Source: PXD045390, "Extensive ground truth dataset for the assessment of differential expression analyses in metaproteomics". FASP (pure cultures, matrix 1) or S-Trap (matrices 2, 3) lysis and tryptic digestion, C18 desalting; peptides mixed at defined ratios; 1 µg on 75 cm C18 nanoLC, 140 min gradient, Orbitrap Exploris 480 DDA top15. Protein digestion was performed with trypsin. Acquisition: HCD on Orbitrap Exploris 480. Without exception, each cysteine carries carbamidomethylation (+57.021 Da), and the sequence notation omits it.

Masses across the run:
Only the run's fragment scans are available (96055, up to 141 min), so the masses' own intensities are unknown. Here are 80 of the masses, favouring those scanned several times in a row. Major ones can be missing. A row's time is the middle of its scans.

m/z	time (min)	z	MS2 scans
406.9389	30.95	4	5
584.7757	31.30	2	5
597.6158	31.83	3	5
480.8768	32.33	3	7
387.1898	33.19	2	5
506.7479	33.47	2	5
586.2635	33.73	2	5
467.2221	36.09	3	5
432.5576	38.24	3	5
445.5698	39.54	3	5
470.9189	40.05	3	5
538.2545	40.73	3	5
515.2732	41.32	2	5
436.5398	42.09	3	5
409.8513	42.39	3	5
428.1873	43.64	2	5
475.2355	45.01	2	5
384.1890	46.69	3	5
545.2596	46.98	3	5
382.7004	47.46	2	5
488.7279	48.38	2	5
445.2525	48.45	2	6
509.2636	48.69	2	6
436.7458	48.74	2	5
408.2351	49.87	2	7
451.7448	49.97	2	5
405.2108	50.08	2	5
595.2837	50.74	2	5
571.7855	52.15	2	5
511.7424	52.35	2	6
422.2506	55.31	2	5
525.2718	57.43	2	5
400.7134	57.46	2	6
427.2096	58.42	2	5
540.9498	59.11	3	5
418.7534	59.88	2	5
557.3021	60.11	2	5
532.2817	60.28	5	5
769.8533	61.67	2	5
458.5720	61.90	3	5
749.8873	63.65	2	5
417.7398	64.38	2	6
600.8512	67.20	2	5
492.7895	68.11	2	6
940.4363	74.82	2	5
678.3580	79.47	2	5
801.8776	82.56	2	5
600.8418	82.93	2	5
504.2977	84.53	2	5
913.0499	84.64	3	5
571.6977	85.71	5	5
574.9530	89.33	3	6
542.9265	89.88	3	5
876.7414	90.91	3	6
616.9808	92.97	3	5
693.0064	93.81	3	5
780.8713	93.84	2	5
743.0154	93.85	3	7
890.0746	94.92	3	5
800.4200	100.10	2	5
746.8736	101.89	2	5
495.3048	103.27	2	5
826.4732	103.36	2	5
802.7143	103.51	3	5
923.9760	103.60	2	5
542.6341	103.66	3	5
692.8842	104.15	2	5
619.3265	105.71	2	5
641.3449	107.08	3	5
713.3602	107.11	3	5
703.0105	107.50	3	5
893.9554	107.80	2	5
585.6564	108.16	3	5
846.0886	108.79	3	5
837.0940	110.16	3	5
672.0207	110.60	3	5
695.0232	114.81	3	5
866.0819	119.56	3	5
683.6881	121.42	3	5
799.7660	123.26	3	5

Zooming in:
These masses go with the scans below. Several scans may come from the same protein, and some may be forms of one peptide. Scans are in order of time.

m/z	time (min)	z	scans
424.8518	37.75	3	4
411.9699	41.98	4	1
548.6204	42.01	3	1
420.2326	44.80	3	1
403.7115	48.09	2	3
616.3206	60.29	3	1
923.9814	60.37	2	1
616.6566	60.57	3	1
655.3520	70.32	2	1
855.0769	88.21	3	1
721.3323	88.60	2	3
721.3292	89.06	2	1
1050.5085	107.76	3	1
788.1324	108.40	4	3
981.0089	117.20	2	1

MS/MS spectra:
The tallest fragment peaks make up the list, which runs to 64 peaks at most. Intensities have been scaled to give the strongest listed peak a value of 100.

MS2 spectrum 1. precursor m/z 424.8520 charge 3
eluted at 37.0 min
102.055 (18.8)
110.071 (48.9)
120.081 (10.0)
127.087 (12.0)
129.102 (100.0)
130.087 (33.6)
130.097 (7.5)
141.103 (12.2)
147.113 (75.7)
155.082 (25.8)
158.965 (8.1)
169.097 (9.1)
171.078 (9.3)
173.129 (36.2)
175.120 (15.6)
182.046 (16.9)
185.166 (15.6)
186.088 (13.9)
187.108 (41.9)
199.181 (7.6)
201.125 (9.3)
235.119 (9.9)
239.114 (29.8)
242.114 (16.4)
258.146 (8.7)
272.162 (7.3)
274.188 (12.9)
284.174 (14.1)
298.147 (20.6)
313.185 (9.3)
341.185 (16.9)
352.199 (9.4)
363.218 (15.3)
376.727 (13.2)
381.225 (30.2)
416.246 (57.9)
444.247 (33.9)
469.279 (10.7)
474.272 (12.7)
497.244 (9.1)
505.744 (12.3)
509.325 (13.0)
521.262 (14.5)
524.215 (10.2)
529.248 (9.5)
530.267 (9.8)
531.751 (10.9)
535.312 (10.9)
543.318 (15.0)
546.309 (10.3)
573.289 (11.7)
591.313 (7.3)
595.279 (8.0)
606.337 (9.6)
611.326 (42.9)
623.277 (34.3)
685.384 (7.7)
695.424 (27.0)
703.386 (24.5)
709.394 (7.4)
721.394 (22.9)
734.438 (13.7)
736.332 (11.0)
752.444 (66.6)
Interpretation: no confident match

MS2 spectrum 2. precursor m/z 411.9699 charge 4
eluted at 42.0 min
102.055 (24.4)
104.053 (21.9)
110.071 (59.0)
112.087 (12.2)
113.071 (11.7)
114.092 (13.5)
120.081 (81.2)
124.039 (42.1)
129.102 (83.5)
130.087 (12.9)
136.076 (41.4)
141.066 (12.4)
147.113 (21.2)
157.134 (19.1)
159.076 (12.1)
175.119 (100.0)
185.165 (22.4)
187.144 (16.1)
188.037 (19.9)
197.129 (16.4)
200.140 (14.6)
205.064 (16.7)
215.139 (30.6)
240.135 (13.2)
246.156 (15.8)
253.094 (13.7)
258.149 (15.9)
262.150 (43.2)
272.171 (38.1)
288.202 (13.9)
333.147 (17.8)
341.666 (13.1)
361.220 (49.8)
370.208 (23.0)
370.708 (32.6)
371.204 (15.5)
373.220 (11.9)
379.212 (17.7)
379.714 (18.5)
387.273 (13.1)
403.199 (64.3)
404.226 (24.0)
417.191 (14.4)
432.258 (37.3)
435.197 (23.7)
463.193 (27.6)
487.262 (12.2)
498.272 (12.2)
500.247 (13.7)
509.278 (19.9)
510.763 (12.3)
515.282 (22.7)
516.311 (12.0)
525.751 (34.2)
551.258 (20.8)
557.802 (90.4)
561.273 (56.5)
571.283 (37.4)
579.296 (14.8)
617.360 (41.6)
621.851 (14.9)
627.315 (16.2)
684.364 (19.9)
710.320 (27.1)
Interpretation: TGNEKPPRDLYTPR isolated at M+1
Estimated confidence: almost certain, 99%
Source protein: Tim44-like domain-containing protein (RL0008, Q1MNE9, Rhizobium johnstonii)
What each peak is:
| m/z | ion |
|---|---|
| 102.055 | imm(E) |
| 112.087 | imm(R-NH3) |
| 136.076 | imm(Y) |
| 141.066 | b2-H2O |
| 159.076 | b2 |
| 175.119 | y1 |
| 272.171 | y2 |
| 373.220 | y3 |
| 509.278 | y8(2+) |
| 557.802 | y9(2+) |
| 621.851 | y10(2+) |
| 627.315 | b6 |

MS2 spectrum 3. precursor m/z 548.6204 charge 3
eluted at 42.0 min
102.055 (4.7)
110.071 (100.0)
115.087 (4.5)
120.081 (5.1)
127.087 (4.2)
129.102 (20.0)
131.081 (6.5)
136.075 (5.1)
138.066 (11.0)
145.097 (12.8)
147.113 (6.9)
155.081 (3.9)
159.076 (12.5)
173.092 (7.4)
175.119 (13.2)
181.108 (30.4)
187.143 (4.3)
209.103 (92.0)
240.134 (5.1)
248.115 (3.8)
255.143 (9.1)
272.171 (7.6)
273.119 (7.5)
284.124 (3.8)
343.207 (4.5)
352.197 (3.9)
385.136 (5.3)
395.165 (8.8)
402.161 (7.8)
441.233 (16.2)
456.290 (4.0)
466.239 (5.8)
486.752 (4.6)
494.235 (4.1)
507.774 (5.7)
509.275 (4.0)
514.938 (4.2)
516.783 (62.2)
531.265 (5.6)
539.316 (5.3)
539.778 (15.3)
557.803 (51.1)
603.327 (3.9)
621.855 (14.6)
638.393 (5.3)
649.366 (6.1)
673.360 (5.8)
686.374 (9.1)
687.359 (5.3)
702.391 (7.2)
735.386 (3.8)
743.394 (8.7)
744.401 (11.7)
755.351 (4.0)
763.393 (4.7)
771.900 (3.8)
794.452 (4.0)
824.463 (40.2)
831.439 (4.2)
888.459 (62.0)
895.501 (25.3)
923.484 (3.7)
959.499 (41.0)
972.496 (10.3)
Interpretation: TGNEKPPRDLYTPR
Estimated confidence: almost certain, 99%
Source protein: Tim44-like domain-containing protein (RL0008, Q1MNE9, Rhizobium johnstonii)
What each peak is:
| m/z | ion |
|---|---|
| 102.055 | imm(E) |
| 131.081 | a2 |
| 136.075 | imm(Y) |
| 159.076 | b2 |
| 175.119 | y1 |
| 255.143 | y2-NH3 |
| 272.171 | y2 |
| 273.119 | b3 |
| 385.136 | b4-NH3 |
| 402.161 | b4 |
| 466.239 | int PPRD |
| 509.275 | y8(2+) |
| 514.938 | y13(3+) |
| 557.803 | y9(2+) |
| 621.855 | y10(2+) |
| 649.366 | y5 |
| 686.374 | y11(2+) |
| 743.394 | y12(2+) |
| 763.393 | y13-NH3(2+) |
| 771.900 | y13(2+) |
Apparently also in the isolation window: HAGEVM[+15.9949]LAPR [z=2] - b2 209.103, y3 343.207, b4 395.165, y4 456.290, b5 494.235, y5 603.327, y6 702.391, y7 831.439, y8 888.459, y9 959.499

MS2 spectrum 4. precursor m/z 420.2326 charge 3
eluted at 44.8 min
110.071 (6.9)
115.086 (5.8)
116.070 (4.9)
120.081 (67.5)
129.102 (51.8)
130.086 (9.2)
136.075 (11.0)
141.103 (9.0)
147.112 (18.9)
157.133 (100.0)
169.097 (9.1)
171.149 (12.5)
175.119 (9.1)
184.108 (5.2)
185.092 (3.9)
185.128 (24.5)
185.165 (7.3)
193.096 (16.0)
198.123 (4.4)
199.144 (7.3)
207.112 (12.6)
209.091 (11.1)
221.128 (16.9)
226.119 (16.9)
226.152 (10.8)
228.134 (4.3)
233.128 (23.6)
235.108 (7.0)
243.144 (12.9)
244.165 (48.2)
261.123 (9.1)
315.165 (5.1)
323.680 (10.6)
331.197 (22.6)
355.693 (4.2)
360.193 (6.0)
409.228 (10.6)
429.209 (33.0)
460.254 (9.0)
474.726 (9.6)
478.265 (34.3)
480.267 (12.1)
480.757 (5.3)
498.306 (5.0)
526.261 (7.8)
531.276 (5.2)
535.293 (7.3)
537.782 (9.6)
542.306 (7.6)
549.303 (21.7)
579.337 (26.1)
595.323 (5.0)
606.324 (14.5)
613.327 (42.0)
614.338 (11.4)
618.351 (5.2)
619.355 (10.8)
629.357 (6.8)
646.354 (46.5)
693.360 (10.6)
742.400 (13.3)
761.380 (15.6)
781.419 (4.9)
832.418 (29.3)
Interpretation: ALNKADPAFSPK
Estimated confidence: almost certain, 99%
Source protein: Tim44-like domain-containing protein (RL0008, Q1MNE9, Rhizobium johnstonii)
What each peak is:
| m/z | ion |
|---|---|
| 120.081 | imm(F) |
| 129.102 | y1-H2O |
| 130.086 | y1-NH3 |
| 141.103 | int PA-CO |
| 147.112 | y1 |
| 157.133 | a2 |
| 169.097 | int PA |
| 185.092 | int SP |
| 185.128 | b2 |
| 207.112 | int FS-CO |
| 228.134 | int LN |
| 235.108 | int FS |
| 243.144 | int NK |
| 244.165 | y2 |
| 315.165 | y6-NH3(2+) |
| 323.680 | y6(2+) |
| 331.197 | y3 |
| 355.693 | b7(2+) |
| 429.209 | int NKAD |
| 460.254 | y4-H2O |
| 478.265 | y4 |
| 480.757 | y9(2+) |
| 498.306 | b5 |
| 537.782 | y10(2+) |
| 549.303 | y5 |
| 595.323 | b6-H2O |
| 613.327 | b6 |
| 646.354 | y6 |
| 693.360 | b7-NH3 |
| 761.380 | y7 |
| 781.419 | b8 |
| 832.418 | y8 |

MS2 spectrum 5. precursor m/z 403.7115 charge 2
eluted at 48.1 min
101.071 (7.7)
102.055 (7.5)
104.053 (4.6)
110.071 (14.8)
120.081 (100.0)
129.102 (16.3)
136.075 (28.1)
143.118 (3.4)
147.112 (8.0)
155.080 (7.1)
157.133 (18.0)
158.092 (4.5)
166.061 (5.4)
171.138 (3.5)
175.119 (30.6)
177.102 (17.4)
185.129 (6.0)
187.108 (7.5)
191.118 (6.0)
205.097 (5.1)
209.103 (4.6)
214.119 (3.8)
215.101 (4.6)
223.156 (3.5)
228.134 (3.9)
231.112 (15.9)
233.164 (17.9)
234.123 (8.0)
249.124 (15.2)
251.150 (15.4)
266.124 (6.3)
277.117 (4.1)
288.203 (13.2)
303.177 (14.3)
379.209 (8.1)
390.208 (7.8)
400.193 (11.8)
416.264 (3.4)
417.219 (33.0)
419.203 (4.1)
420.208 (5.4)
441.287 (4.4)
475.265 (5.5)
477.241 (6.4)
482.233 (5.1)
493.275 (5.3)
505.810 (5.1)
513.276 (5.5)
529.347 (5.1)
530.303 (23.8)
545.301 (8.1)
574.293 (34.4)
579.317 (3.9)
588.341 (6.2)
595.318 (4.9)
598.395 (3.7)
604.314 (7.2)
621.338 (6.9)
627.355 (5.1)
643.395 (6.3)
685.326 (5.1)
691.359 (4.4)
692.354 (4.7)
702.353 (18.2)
Interpretation: EFLNGAR
Estimated confidence: almost certain, 98%
Source protein: Tim44-like domain-containing protein (RL0008, Q1MNE9, Rhizobium johnstonii)
What each peak is:
| m/z | ion |
|---|---|
| 102.055 | a1 |
| 120.081 | imm(F) |
| 158.092 | y1-NH3 |
| 175.119 | y1 |
| 249.124 | a2 |
| 277.117 | b2 |
| 303.177 | y3 |
| 400.193 | y4-NH3 |
| 417.219 | y4 |
| 513.276 | y5-NH3 |
| 530.303 | y5 |

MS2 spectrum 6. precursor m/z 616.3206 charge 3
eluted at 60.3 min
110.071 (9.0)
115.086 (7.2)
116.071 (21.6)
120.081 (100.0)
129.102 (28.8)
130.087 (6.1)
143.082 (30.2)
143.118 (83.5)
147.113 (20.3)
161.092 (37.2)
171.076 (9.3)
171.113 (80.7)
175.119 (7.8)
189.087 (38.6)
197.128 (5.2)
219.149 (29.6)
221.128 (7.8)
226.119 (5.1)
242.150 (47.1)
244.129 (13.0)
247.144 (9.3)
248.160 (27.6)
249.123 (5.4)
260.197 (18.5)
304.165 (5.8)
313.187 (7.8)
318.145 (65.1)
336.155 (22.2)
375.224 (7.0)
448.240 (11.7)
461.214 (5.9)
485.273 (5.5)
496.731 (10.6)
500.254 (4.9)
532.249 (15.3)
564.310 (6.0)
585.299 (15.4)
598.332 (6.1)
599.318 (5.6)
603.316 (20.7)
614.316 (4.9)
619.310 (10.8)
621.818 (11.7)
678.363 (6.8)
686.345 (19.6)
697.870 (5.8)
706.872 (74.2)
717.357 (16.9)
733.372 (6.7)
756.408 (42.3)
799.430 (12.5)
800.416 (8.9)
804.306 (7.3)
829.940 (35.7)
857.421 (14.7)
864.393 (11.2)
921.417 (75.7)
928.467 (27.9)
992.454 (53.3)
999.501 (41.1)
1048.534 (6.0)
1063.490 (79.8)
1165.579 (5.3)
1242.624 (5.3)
Interpretation: STFVGIDKAEITHAETK
Estimated confidence: almost certain, 99%
Source protein: Tim44-like domain-containing protein (RL0008, Q1MNE9, Rhizobium johnstonii)
What each peak is:
| m/z | ion |
|---|---|
| 110.071 | imm(H) |
| 116.071 | y2-NH3(2+) |
| 120.081 | imm(F) |
| 129.102 | y1-H2O |
| 130.087 | y1-NH3 |
| 147.113 | y1 |
| 161.092 | a2 |
| 171.076 | b2-H2O |
| 189.087 | b2 |
| 219.149 | int FV-CO |
| 221.128 | int TF-CO |
| 244.129 | int DK |
| 247.144 | int FV |
| 248.160 | y2 |
| 249.123 | int TF |
| 304.165 | int FVG |
| 318.145 | b3-H2O |
| 336.155 | b3 |
| 448.240 | y4 |
| 500.254 | y9(2+) |
| 564.310 | y10(2+) |
| 585.299 | y5 |
| 621.818 | y11(2+) |
| 678.363 | y12(2+) |
| 686.345 | y6 |
| 697.870 | y13-H2O(2+) |
| 706.872 | y13(2+) |
| 756.408 | y14(2+) |
| 799.430 | y7 |
| 829.940 | y15(2+) |
| 928.467 | y8 |
| 999.501 | y9 |
| 1048.534 | b10 |
| 1242.624 | y11 |
Apparently also in the isolation window: AVAAGMNPM[+15.9949]DLK [z=2] - b2 171.113, b3 242.150, y2 260.197, b4 313.187, y3 375.224, y5 619.310, y7 864.393, y8 921.417, y9 992.454, y10 1063.490

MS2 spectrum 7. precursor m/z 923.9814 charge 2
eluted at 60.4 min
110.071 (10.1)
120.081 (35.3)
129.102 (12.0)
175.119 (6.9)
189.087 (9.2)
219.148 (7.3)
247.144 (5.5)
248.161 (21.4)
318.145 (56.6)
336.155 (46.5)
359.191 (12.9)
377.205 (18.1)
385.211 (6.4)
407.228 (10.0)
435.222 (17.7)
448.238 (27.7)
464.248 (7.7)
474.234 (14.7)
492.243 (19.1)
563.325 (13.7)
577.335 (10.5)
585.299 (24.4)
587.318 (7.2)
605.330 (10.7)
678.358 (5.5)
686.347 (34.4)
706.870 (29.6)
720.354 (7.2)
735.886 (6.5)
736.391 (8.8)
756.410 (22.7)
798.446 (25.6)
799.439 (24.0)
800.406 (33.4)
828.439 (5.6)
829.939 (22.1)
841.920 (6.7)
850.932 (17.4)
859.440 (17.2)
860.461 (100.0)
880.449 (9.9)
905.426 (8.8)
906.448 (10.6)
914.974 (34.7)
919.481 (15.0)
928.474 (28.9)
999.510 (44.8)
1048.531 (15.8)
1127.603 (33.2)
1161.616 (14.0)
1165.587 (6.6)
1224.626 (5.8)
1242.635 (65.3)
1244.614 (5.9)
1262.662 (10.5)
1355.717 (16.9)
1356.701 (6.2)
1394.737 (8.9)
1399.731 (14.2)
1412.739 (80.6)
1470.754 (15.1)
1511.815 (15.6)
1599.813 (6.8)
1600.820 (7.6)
Same neutral mass as scan 6, at another charge and at about the same time. The peaks in common include that scan's y7, y8, y9, y11, y12(2+), y13(2+), y14(2+) and y15(2+).
Interpretation: STFVGIDKAEITHAETK
Estimated confidence: almost certain, 99%
Source protein: Tim44-like domain-containing protein (RL0008, Q1MNE9, Rhizobium johnstonii)
What each peak is:
| m/z | ion |
|---|---|
| 110.071 | imm(H) |
| 120.081 | imm(F) |
| 129.102 | y1-H2O |
| 189.087 | b2 |
| 219.148 | int FV-CO |
| 247.144 | int FV |
| 248.161 | y2 |
| 318.145 | b3-H2O |
| 336.155 | b3 |
| 359.191 | y3-H2O |
| 377.205 | y3 |
| 385.211 | int VGID |
| 407.228 | a4 |
| 435.222 | b4 |
| 448.238 | y4 |
| 464.248 | a5 |
| 474.234 | b5-H2O |
| 492.243 | b5 |
| 577.335 | a6 |
| 585.299 | y5 |
| 587.318 | b6-H2O |
| 605.330 | b6 |
| 678.358 | y12(2+) |
| 686.347 | y6 |
| 706.870 | y13(2+) |
| 720.354 | b7 |
| 735.886 | b14(2+) |
| 736.391 | b14(2+) iso1 |
| 756.410 | y14(2+) |
| 799.439 | y7 |
| 800.406 | b15(2+) |
| 829.939 | y15(2+) |
| 841.920 | b16-H2O(2+) |
| 850.932 | b16(2+) |
| 914.974 | p-H2O(2+) |
| 919.481 | b9 |
| 928.474 | y8 |
| 999.510 | y9 |
| 1048.531 | b10 |
| 1127.603 | y10 |
| 1161.616 | b11 |
| 1224.626 | y11-H2O |
| 1242.635 | y11 |
| 1262.662 | b12 |
| 1355.717 | y12 |
| 1394.737 | y13-H2O |
| 1399.731 | b13 |
| 1412.739 | y13 |
| 1470.754 | b14 |
| 1511.815 | y14 |
| 1599.813 | b15 |
| 1600.820 | b15 iso1 |

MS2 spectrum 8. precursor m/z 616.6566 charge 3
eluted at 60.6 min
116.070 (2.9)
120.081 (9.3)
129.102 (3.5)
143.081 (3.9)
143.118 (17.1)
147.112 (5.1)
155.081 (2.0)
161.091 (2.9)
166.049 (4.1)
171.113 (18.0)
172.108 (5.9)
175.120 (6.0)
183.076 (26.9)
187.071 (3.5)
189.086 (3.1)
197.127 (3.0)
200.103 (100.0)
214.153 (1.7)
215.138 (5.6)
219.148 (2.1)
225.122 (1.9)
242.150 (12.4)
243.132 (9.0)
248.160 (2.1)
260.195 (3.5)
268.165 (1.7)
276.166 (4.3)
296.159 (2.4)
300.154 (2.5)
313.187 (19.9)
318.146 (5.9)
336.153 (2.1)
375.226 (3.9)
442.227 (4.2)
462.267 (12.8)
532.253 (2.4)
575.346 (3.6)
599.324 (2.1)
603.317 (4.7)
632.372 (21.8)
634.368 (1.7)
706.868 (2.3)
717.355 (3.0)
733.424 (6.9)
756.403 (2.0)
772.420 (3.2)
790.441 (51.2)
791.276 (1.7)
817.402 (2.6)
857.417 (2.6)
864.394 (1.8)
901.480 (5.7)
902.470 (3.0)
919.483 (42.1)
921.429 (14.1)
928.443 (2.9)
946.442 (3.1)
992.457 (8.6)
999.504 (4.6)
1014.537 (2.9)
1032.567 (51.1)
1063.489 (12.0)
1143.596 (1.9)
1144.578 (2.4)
Interpretation: STFVGIDKAEITHAETK isolated at M+1
Estimated confidence: more likely than not, 80%
Source protein: Tim44-like domain-containing protein (RL0008, Q1MNE9, Rhizobium johnstonii), if the peptide is right
What each peak is:
| m/z | ion |
|---|---|
| 116.070 | y2-NH3(2+) |
| 120.081 | imm(F) |
| 129.102 | y1-H2O |
| 147.112 | y1 |
| 161.091 | a2 |
| 189.086 | b2 |
| 248.160 | y2 |
| 318.146 | b3-H2O |
| 336.153 | b3 |
| 706.868 | y13(2+) |
| 756.403 | y14(2+) |
| 901.480 | b9-H2O |
| 919.483 | b9 |
| 999.504 | y9 |
| 1143.596 | b11-H2O |
| 1144.578 | b11-NH3 |

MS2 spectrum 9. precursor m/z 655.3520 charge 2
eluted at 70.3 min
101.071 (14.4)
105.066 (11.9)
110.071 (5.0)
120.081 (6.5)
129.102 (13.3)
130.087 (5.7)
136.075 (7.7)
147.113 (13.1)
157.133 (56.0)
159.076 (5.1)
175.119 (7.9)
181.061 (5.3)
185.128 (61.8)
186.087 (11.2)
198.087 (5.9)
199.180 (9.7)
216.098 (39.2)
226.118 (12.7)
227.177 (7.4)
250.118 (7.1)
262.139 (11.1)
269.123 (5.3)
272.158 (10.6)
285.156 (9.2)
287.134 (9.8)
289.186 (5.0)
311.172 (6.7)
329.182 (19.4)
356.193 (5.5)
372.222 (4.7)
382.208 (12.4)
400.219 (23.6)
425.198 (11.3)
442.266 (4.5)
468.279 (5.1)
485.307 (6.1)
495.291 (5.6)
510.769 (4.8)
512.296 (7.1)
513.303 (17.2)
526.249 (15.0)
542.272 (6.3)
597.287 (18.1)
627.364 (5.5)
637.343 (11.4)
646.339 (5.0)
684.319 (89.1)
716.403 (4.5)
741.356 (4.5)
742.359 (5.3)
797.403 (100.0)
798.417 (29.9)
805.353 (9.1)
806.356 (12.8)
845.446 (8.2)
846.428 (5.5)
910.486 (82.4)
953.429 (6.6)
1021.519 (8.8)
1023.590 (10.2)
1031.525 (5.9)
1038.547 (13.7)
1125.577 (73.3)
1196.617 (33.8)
Interpretation: IASQLISATYDK
Estimated confidence: almost certain, 99%
Source protein: Tim44-like domain-containing protein (RL0008, Q1MNE9, Rhizobium johnstonii)
What each peak is:
| m/z | ion |
|---|---|
| 101.071 | imm(Q) |
| 129.102 | y1-H2O |
| 130.087 | y1-NH3 |
| 136.075 | imm(Y) |
| 147.113 | y1 |
| 157.133 | a2 |
| 159.076 | int AS |
| 185.128 | b2 |
| 198.087 | int SQ-H2O |
| 199.180 | int LI-CO |
| 216.098 | int SQ |
| 227.177 | int LI |
| 262.139 | y2 |
| 269.123 | int ASQ-H2O |
| 272.158 | b3 |
| 287.134 | int ASQ |
| 311.172 | int SQL-H2O |
| 329.182 | int SQL |
| 372.222 | a4 |
| 382.208 | b4-H2O |
| 400.219 | b4 |
| 425.198 | y3 |
| 442.266 | int SQLI |
| 485.307 | a5 |
| 495.291 | b5-H2O |
| 510.769 | y9-H2O(2+) |
| 513.303 | b5 |
| 526.249 | y4 |
| 597.287 | y5 |
| 684.319 | y6 |
| 797.403 | y7 |
| 910.486 | y8 |
| 1021.519 | y9-NH3 |
| 1038.547 | y9 |
| 1125.577 | y10 |
| 1196.617 | y11 |

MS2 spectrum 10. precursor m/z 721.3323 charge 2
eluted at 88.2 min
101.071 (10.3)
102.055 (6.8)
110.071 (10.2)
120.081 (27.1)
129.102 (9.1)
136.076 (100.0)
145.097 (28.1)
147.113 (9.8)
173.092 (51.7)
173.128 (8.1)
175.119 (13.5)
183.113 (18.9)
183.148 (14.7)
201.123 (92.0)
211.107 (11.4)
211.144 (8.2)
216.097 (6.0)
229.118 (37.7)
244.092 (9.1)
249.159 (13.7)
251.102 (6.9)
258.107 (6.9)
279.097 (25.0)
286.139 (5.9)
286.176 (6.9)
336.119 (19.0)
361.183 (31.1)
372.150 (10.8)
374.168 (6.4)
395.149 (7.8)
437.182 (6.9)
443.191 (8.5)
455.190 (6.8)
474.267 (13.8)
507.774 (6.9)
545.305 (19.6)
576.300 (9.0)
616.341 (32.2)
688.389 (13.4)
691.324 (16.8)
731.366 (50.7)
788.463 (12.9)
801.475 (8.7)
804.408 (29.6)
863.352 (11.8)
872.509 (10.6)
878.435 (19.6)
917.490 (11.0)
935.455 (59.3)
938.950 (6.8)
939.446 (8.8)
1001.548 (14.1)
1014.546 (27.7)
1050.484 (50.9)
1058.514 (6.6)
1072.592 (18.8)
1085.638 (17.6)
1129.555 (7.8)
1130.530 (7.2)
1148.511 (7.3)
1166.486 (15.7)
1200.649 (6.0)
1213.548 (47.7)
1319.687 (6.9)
Interpretation: EVYDGFDAAIGER
Estimated confidence: almost certain, 99%
Source protein: Tim44-like domain-containing protein (RL0008, Q1MNE9, Rhizobium johnstonii)
What each peak is:
| m/z | ion |
|---|---|
| 102.055 | a1 |
| 120.081 | imm(F) |
| 136.076 | imm(Y) |
| 175.119 | y1 |
| 201.123 | a2 |
| 211.107 | b2-H2O |
| 229.118 | b2 |
| 251.102 | int YD-CO |
| 258.107 | int DAA |
| 279.097 | int YD |
| 336.119 | int YDG |
| 361.183 | y3 |
| 374.168 | b3-H2O |
| 474.267 | y4 |
| 545.305 | y5 |
| 616.341 | y6 |
| 731.366 | y7 |
| 878.435 | y8 |
| 935.455 | y9 |
| 1050.484 | y10 |
| 1213.548 | y11 |
Apparently also in the isolation window: TAIPCHYGTFPIIDQTAEK [z=3] - y1 147.113, b2 173.092, b3 286.176, y5 576.300, y6 691.324, y7 804.408, y8 917.490, y9 1014.546, b10 1148.511, y12 1319.687

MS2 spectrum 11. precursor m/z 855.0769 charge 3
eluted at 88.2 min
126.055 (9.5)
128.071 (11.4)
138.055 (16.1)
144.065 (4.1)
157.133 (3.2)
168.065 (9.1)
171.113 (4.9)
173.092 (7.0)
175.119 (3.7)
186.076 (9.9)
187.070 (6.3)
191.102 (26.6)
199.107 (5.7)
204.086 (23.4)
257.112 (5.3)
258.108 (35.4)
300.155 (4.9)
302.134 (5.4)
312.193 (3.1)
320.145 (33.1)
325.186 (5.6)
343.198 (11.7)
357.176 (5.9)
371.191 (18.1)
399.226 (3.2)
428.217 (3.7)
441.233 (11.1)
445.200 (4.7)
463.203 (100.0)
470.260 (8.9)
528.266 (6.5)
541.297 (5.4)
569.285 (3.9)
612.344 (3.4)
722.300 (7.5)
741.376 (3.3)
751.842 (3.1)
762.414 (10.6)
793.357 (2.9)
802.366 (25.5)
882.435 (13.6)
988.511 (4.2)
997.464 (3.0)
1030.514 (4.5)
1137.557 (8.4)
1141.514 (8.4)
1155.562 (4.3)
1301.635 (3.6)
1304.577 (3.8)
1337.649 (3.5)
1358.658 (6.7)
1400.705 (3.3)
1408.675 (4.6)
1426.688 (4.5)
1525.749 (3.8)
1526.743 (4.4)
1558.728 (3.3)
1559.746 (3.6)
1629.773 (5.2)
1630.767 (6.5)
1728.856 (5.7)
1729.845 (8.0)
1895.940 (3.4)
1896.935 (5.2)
Interpretation: unassigned

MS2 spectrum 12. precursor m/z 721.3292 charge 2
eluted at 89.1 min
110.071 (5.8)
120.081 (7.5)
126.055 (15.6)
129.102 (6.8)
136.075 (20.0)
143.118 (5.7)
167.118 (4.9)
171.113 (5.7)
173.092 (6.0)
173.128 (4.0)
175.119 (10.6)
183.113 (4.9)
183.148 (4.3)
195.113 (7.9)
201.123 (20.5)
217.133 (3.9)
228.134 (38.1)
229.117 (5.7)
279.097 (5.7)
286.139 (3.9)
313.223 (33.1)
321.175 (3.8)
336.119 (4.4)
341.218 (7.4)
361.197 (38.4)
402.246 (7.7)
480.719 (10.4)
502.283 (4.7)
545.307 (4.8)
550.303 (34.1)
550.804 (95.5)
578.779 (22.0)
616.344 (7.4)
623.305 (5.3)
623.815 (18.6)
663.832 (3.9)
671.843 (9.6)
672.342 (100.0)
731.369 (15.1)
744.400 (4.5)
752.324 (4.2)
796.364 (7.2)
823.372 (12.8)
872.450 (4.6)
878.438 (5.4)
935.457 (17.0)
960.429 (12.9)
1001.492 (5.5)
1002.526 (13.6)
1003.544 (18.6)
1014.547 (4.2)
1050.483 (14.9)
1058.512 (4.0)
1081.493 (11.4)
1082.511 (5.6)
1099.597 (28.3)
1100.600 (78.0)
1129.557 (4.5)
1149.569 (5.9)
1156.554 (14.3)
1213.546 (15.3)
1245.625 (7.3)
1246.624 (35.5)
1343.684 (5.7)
The same precursor as scan 10. Shared peaks include scan 10's y1, y5, y6, y7, y8, y9, y10 and y11.
Interpretation: EVYDGFDAAIGER
Estimated confidence: almost certain, 98%
Source protein: Tim44-like domain-containing protein (RL0008, Q1MNE9, Rhizobium johnstonii)
What each peak is:
| m/z | ion |
|---|---|
| 120.081 | imm(F) |
| 136.075 | imm(Y) |
| 175.119 | y1 |
| 201.123 | a2 |
| 229.117 | b2 |
| 545.307 | y5 |
| 616.344 | y6 |
| 731.369 | y7 |
| 878.438 | y8 |
| 935.457 | y9 |
| 1050.483 | y10 |
| 1081.493 | b10 |
| 1213.546 | y11 |
Apparently also in the isolation window: LGGLPPQTELLSSK [z=2] - b2 171.113, b3 228.134, y3 321.175, b4 341.218, y10 1099.597

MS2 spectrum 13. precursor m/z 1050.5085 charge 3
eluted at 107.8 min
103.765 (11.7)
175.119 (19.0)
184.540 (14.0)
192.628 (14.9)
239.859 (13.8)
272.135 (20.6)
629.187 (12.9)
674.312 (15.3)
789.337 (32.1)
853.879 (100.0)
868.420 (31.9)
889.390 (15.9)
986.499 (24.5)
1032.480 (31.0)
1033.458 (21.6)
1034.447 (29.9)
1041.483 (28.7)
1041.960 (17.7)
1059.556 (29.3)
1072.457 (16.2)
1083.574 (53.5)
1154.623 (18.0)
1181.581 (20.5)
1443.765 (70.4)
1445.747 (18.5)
Interpretation: RDATTEDEDRFAAIDAFAAPGTPLNESLR
Estimated confidence: highly likely, 90%
Source protein: Tim44-like domain-containing protein (RL0008, Q1MNE9, Rhizobium johnstonii)
What each peak is:
| m/z | ion |
|---|---|
| 175.119 | y1 |
| 272.135 | b2 |
| 674.312 | b6 |
| 789.337 | b7 |
| 853.879 | b15(2+) |
| 889.390 | b16(2+) |
| 1083.574 | y10 |
| 1154.623 | y11 |
| 1443.765 | y14 |

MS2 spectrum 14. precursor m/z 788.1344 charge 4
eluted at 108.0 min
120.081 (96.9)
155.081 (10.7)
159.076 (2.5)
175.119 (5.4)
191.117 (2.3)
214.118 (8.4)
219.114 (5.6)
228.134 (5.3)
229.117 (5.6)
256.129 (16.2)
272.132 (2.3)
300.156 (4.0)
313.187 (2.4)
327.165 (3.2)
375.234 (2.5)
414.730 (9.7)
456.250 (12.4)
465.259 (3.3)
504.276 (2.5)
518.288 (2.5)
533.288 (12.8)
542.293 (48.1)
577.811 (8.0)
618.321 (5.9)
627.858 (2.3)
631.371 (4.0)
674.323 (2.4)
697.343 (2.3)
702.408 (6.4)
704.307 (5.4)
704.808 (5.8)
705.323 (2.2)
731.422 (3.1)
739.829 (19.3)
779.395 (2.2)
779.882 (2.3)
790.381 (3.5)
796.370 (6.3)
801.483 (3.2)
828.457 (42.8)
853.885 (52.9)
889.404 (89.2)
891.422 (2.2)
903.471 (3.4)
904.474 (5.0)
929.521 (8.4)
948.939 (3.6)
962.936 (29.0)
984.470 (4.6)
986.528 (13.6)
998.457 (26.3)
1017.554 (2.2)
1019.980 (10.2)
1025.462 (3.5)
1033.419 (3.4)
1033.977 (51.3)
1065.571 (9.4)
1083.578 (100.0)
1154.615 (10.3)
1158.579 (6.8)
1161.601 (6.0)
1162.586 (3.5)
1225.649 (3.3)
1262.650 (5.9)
The same neutral mass as scan 13, in a different charge state and at about the same time. Recurring here: scan 13's b2, b15(2+), b16(2+), y1, y10 and y11.
Interpretation: RDATTEDEDRFAAIDAFAAPGTPLNESLR
Estimated confidence: almost certain, 99%
Source protein: Tim44-like domain-containing protein (RL0008, Q1MNE9, Rhizobium johnstonii)
What each peak is:
| m/z | ion |
|---|---|
| 120.081 | imm(F) |
| 155.081 | int PG |
| 159.076 | int GT |
| 175.119 | y1 |
| 191.117 | int FA-CO |
| 219.114 | int FA |
| 228.134 | int LN |
| 229.117 | int ID |
| 256.129 | int PGT |
| 272.132 | b2 |
| 300.156 | int AID |
| 327.165 | int APGT |
| 375.234 | y3 |
| 414.730 | y7(2+) |
| 456.250 | y8-H2O(2+) |
| 465.259 | y8(2+) |
| 504.276 | y4 |
| 533.288 | y10-H2O(2+) |
| 542.293 | y10(2+) |
| 577.811 | y11(2+) |
| 618.321 | y5 |
| 704.307 | b12(2+) |
| 704.808 | b12(2+) iso1 |
| 739.829 | b13(2+) |
| 796.370 | b14(2+) |
| 828.457 | y7 |
| 853.885 | b15(2+) |
| 889.404 | b16(2+) |
| 962.936 | b17(2+) |
| 986.528 | y9 |
| 998.457 | b18(2+) |
| 1025.462 | b19-NH3(2+) |
| 1033.419 | b9 |
| 1033.977 | b19(2+) |
| 1065.571 | y10-H2O |
| 1083.578 | y10 |
| 1154.615 | y11 |
| 1225.649 | y12 |

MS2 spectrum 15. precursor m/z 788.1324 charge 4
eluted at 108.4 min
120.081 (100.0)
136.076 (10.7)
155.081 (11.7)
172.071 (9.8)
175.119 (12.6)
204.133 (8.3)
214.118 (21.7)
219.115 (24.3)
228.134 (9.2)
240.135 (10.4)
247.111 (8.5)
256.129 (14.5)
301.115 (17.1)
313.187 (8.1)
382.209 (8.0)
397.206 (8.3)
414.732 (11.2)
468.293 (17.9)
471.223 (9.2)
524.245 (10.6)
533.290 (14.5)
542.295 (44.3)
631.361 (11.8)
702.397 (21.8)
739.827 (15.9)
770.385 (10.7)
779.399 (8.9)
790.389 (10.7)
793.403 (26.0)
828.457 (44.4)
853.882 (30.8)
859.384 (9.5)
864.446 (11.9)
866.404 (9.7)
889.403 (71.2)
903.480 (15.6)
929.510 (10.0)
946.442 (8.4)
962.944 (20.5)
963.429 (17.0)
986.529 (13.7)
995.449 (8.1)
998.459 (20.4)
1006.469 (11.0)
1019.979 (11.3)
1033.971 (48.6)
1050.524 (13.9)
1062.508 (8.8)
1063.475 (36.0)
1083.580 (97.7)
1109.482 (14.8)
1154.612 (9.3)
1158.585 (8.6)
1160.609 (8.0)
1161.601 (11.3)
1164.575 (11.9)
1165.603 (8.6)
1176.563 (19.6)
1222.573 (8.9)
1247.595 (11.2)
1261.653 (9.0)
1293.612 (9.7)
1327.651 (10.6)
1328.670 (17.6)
Same neutral mass as scan 13, in a different charge state. Recurring here: that scan's b15(2+), b16(2+), y1, y10 and y11.
Interpretation: RDATTEDEDRFAAIDAFAAPGTPLNESLR
Estimated confidence: highly likely, 90%
Source protein: Tim44-like domain-containing protein (RL0008, Q1MNE9, Rhizobium johnstonii)
What each peak is:
| m/z | ion |
|---|---|
| 120.081 | imm(F) |
| 155.081 | int PG |
| 175.119 | y1 |
| 228.134 | int LN |
| 240.135 | int AAP |
| 256.129 | int PGT |
| 414.732 | y7(2+) |
| 533.290 | y10-H2O(2+) |
| 542.295 | y10(2+) |
| 739.827 | b13(2+) |
| 828.457 | y7 |
| 853.882 | b15(2+) |
| 889.403 | b16(2+) |
| 929.510 | y8 |
| 962.944 | b17(2+) |
| 986.529 | y9 |
| 998.459 | b18(2+) |
| 1033.971 | b19(2+) |
| 1083.580 | y10 |
| 1154.612 | y11 |
Apparently also in the isolation window: VTCGISINNLALNENDIGEYR [z=3] - y4 524.245, y7 866.404, y8 995.449, y9 1109.482, y10 1222.573, y11 1293.612

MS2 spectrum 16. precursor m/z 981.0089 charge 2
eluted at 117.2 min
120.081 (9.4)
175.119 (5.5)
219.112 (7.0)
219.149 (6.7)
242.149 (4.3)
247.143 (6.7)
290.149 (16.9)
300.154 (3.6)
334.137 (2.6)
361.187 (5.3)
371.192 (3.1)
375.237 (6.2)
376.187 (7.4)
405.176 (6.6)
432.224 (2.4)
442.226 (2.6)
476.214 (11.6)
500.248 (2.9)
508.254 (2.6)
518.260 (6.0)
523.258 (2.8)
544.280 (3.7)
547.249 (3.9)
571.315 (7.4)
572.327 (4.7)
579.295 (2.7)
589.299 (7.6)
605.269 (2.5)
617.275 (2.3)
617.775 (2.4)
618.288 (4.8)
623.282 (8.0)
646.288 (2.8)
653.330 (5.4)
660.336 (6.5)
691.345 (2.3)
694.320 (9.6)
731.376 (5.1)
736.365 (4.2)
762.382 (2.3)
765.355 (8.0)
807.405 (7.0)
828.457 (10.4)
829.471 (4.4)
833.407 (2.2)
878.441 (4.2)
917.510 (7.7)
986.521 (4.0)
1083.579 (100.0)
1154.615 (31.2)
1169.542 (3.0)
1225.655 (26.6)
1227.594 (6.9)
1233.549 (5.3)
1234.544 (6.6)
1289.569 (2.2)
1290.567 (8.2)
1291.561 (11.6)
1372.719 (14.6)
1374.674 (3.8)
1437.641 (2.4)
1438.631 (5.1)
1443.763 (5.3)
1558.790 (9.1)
Relative to scan 15, the neutral mass is about 1188.50 Da lighter. Shared peaks include that scan's y1, y7, y9, y10 and y11.
Interpretation: FAAIDAFAAPGTPLNESLR
Estimated confidence: almost certain, 99%
Source protein: Tim44-like domain-containing protein (RL0008, Q1MNE9, Rhizobium johnstonii)
What each peak is:
| m/z | ion |
|---|---|
| 120.081 | imm(F) |
| 175.119 | y1 |
| 219.112 | b2 |
| 290.149 | b3 |
| 300.154 | int AID |
| 334.137 | int DAF |
| 361.187 | int AFAA |
| 371.192 | int AAID |
| 375.237 | y3 |
| 405.176 | int DAFA |
| 500.248 | b5-H2O |
| 518.260 | b5 |
| 589.299 | b6 |
| 736.365 | b7 |
| 807.405 | b8 |
| 828.457 | y7 |
| 878.441 | b9 |
| 986.521 | y9 |
| 1083.579 | y10 |
| 1154.615 | y11 |
| 1225.655 | y12 |
| 1372.719 | y13 |
| 1443.763 | y14 |
| 1558.790 | y15 |

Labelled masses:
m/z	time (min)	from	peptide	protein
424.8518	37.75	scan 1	unknown	-
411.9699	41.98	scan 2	TGNEKPPRDLYTPR isolated at M+1	Tim44-like domain-containing protein (Q1MNE9)
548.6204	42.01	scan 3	TGNEKPPRDLYTPR	Tim44-like domain-containing protein (Q1MNE9)
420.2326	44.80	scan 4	ALNKADPAFSPK	Tim44-like domain-containing protein (Q1MNE9)
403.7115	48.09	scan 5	EFLNGAR	Tim44-like domain-containing protein (Q1MNE9)
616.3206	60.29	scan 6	STFVGIDKAEITHAETK	Tim44-like domain-containing protein (Q1MNE9)
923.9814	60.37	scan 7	STFVGIDKAEITHAETK	Tim44-like domain-containing protein (Q1MNE9)
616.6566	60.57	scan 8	STFVGIDKAEITHAETK isolated at M+1 (uncertain)	Tim44-like domain-containing protein (Q1MNE9), if the peptide is right
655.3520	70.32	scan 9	IASQLISATYDK	Tim44-like domain-containing protein (Q1MNE9)
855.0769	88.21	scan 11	unknown	-
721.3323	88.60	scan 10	EVYDGFDAAIGER	Tim44-like domain-containing protein (Q1MNE9)
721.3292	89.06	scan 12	EVYDGFDAAIGER	Tim44-like domain-containing protein (Q1MNE9)
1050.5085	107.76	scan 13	RDATTEDEDRFAAIDAFAAPGTPLNESLR	Tim44-like domain-containing protein (Q1MNE9)
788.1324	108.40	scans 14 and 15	RDATTEDEDRFAAIDAFAAPGTPLNESLR	Tim44-like domain-containing protein (Q1MNE9)
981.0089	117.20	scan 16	FAAIDAFAAPGTPLNESLR	Tim44-like domain-containing protein (Q1MNE9)

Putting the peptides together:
- Scans 2, 3, 4, 5, 6, 7, 9, 10, 12, 13, 14, 15 and 16: 8 peptides of Tim44-like domain-containing protein (RL0008, Q1MNE9, Rhizobium johnstonii). These scans cover residues 30-43, 62-109, 134-146, 155-171 and 181-192 of its 234 residues. Scan 8 may belong here too.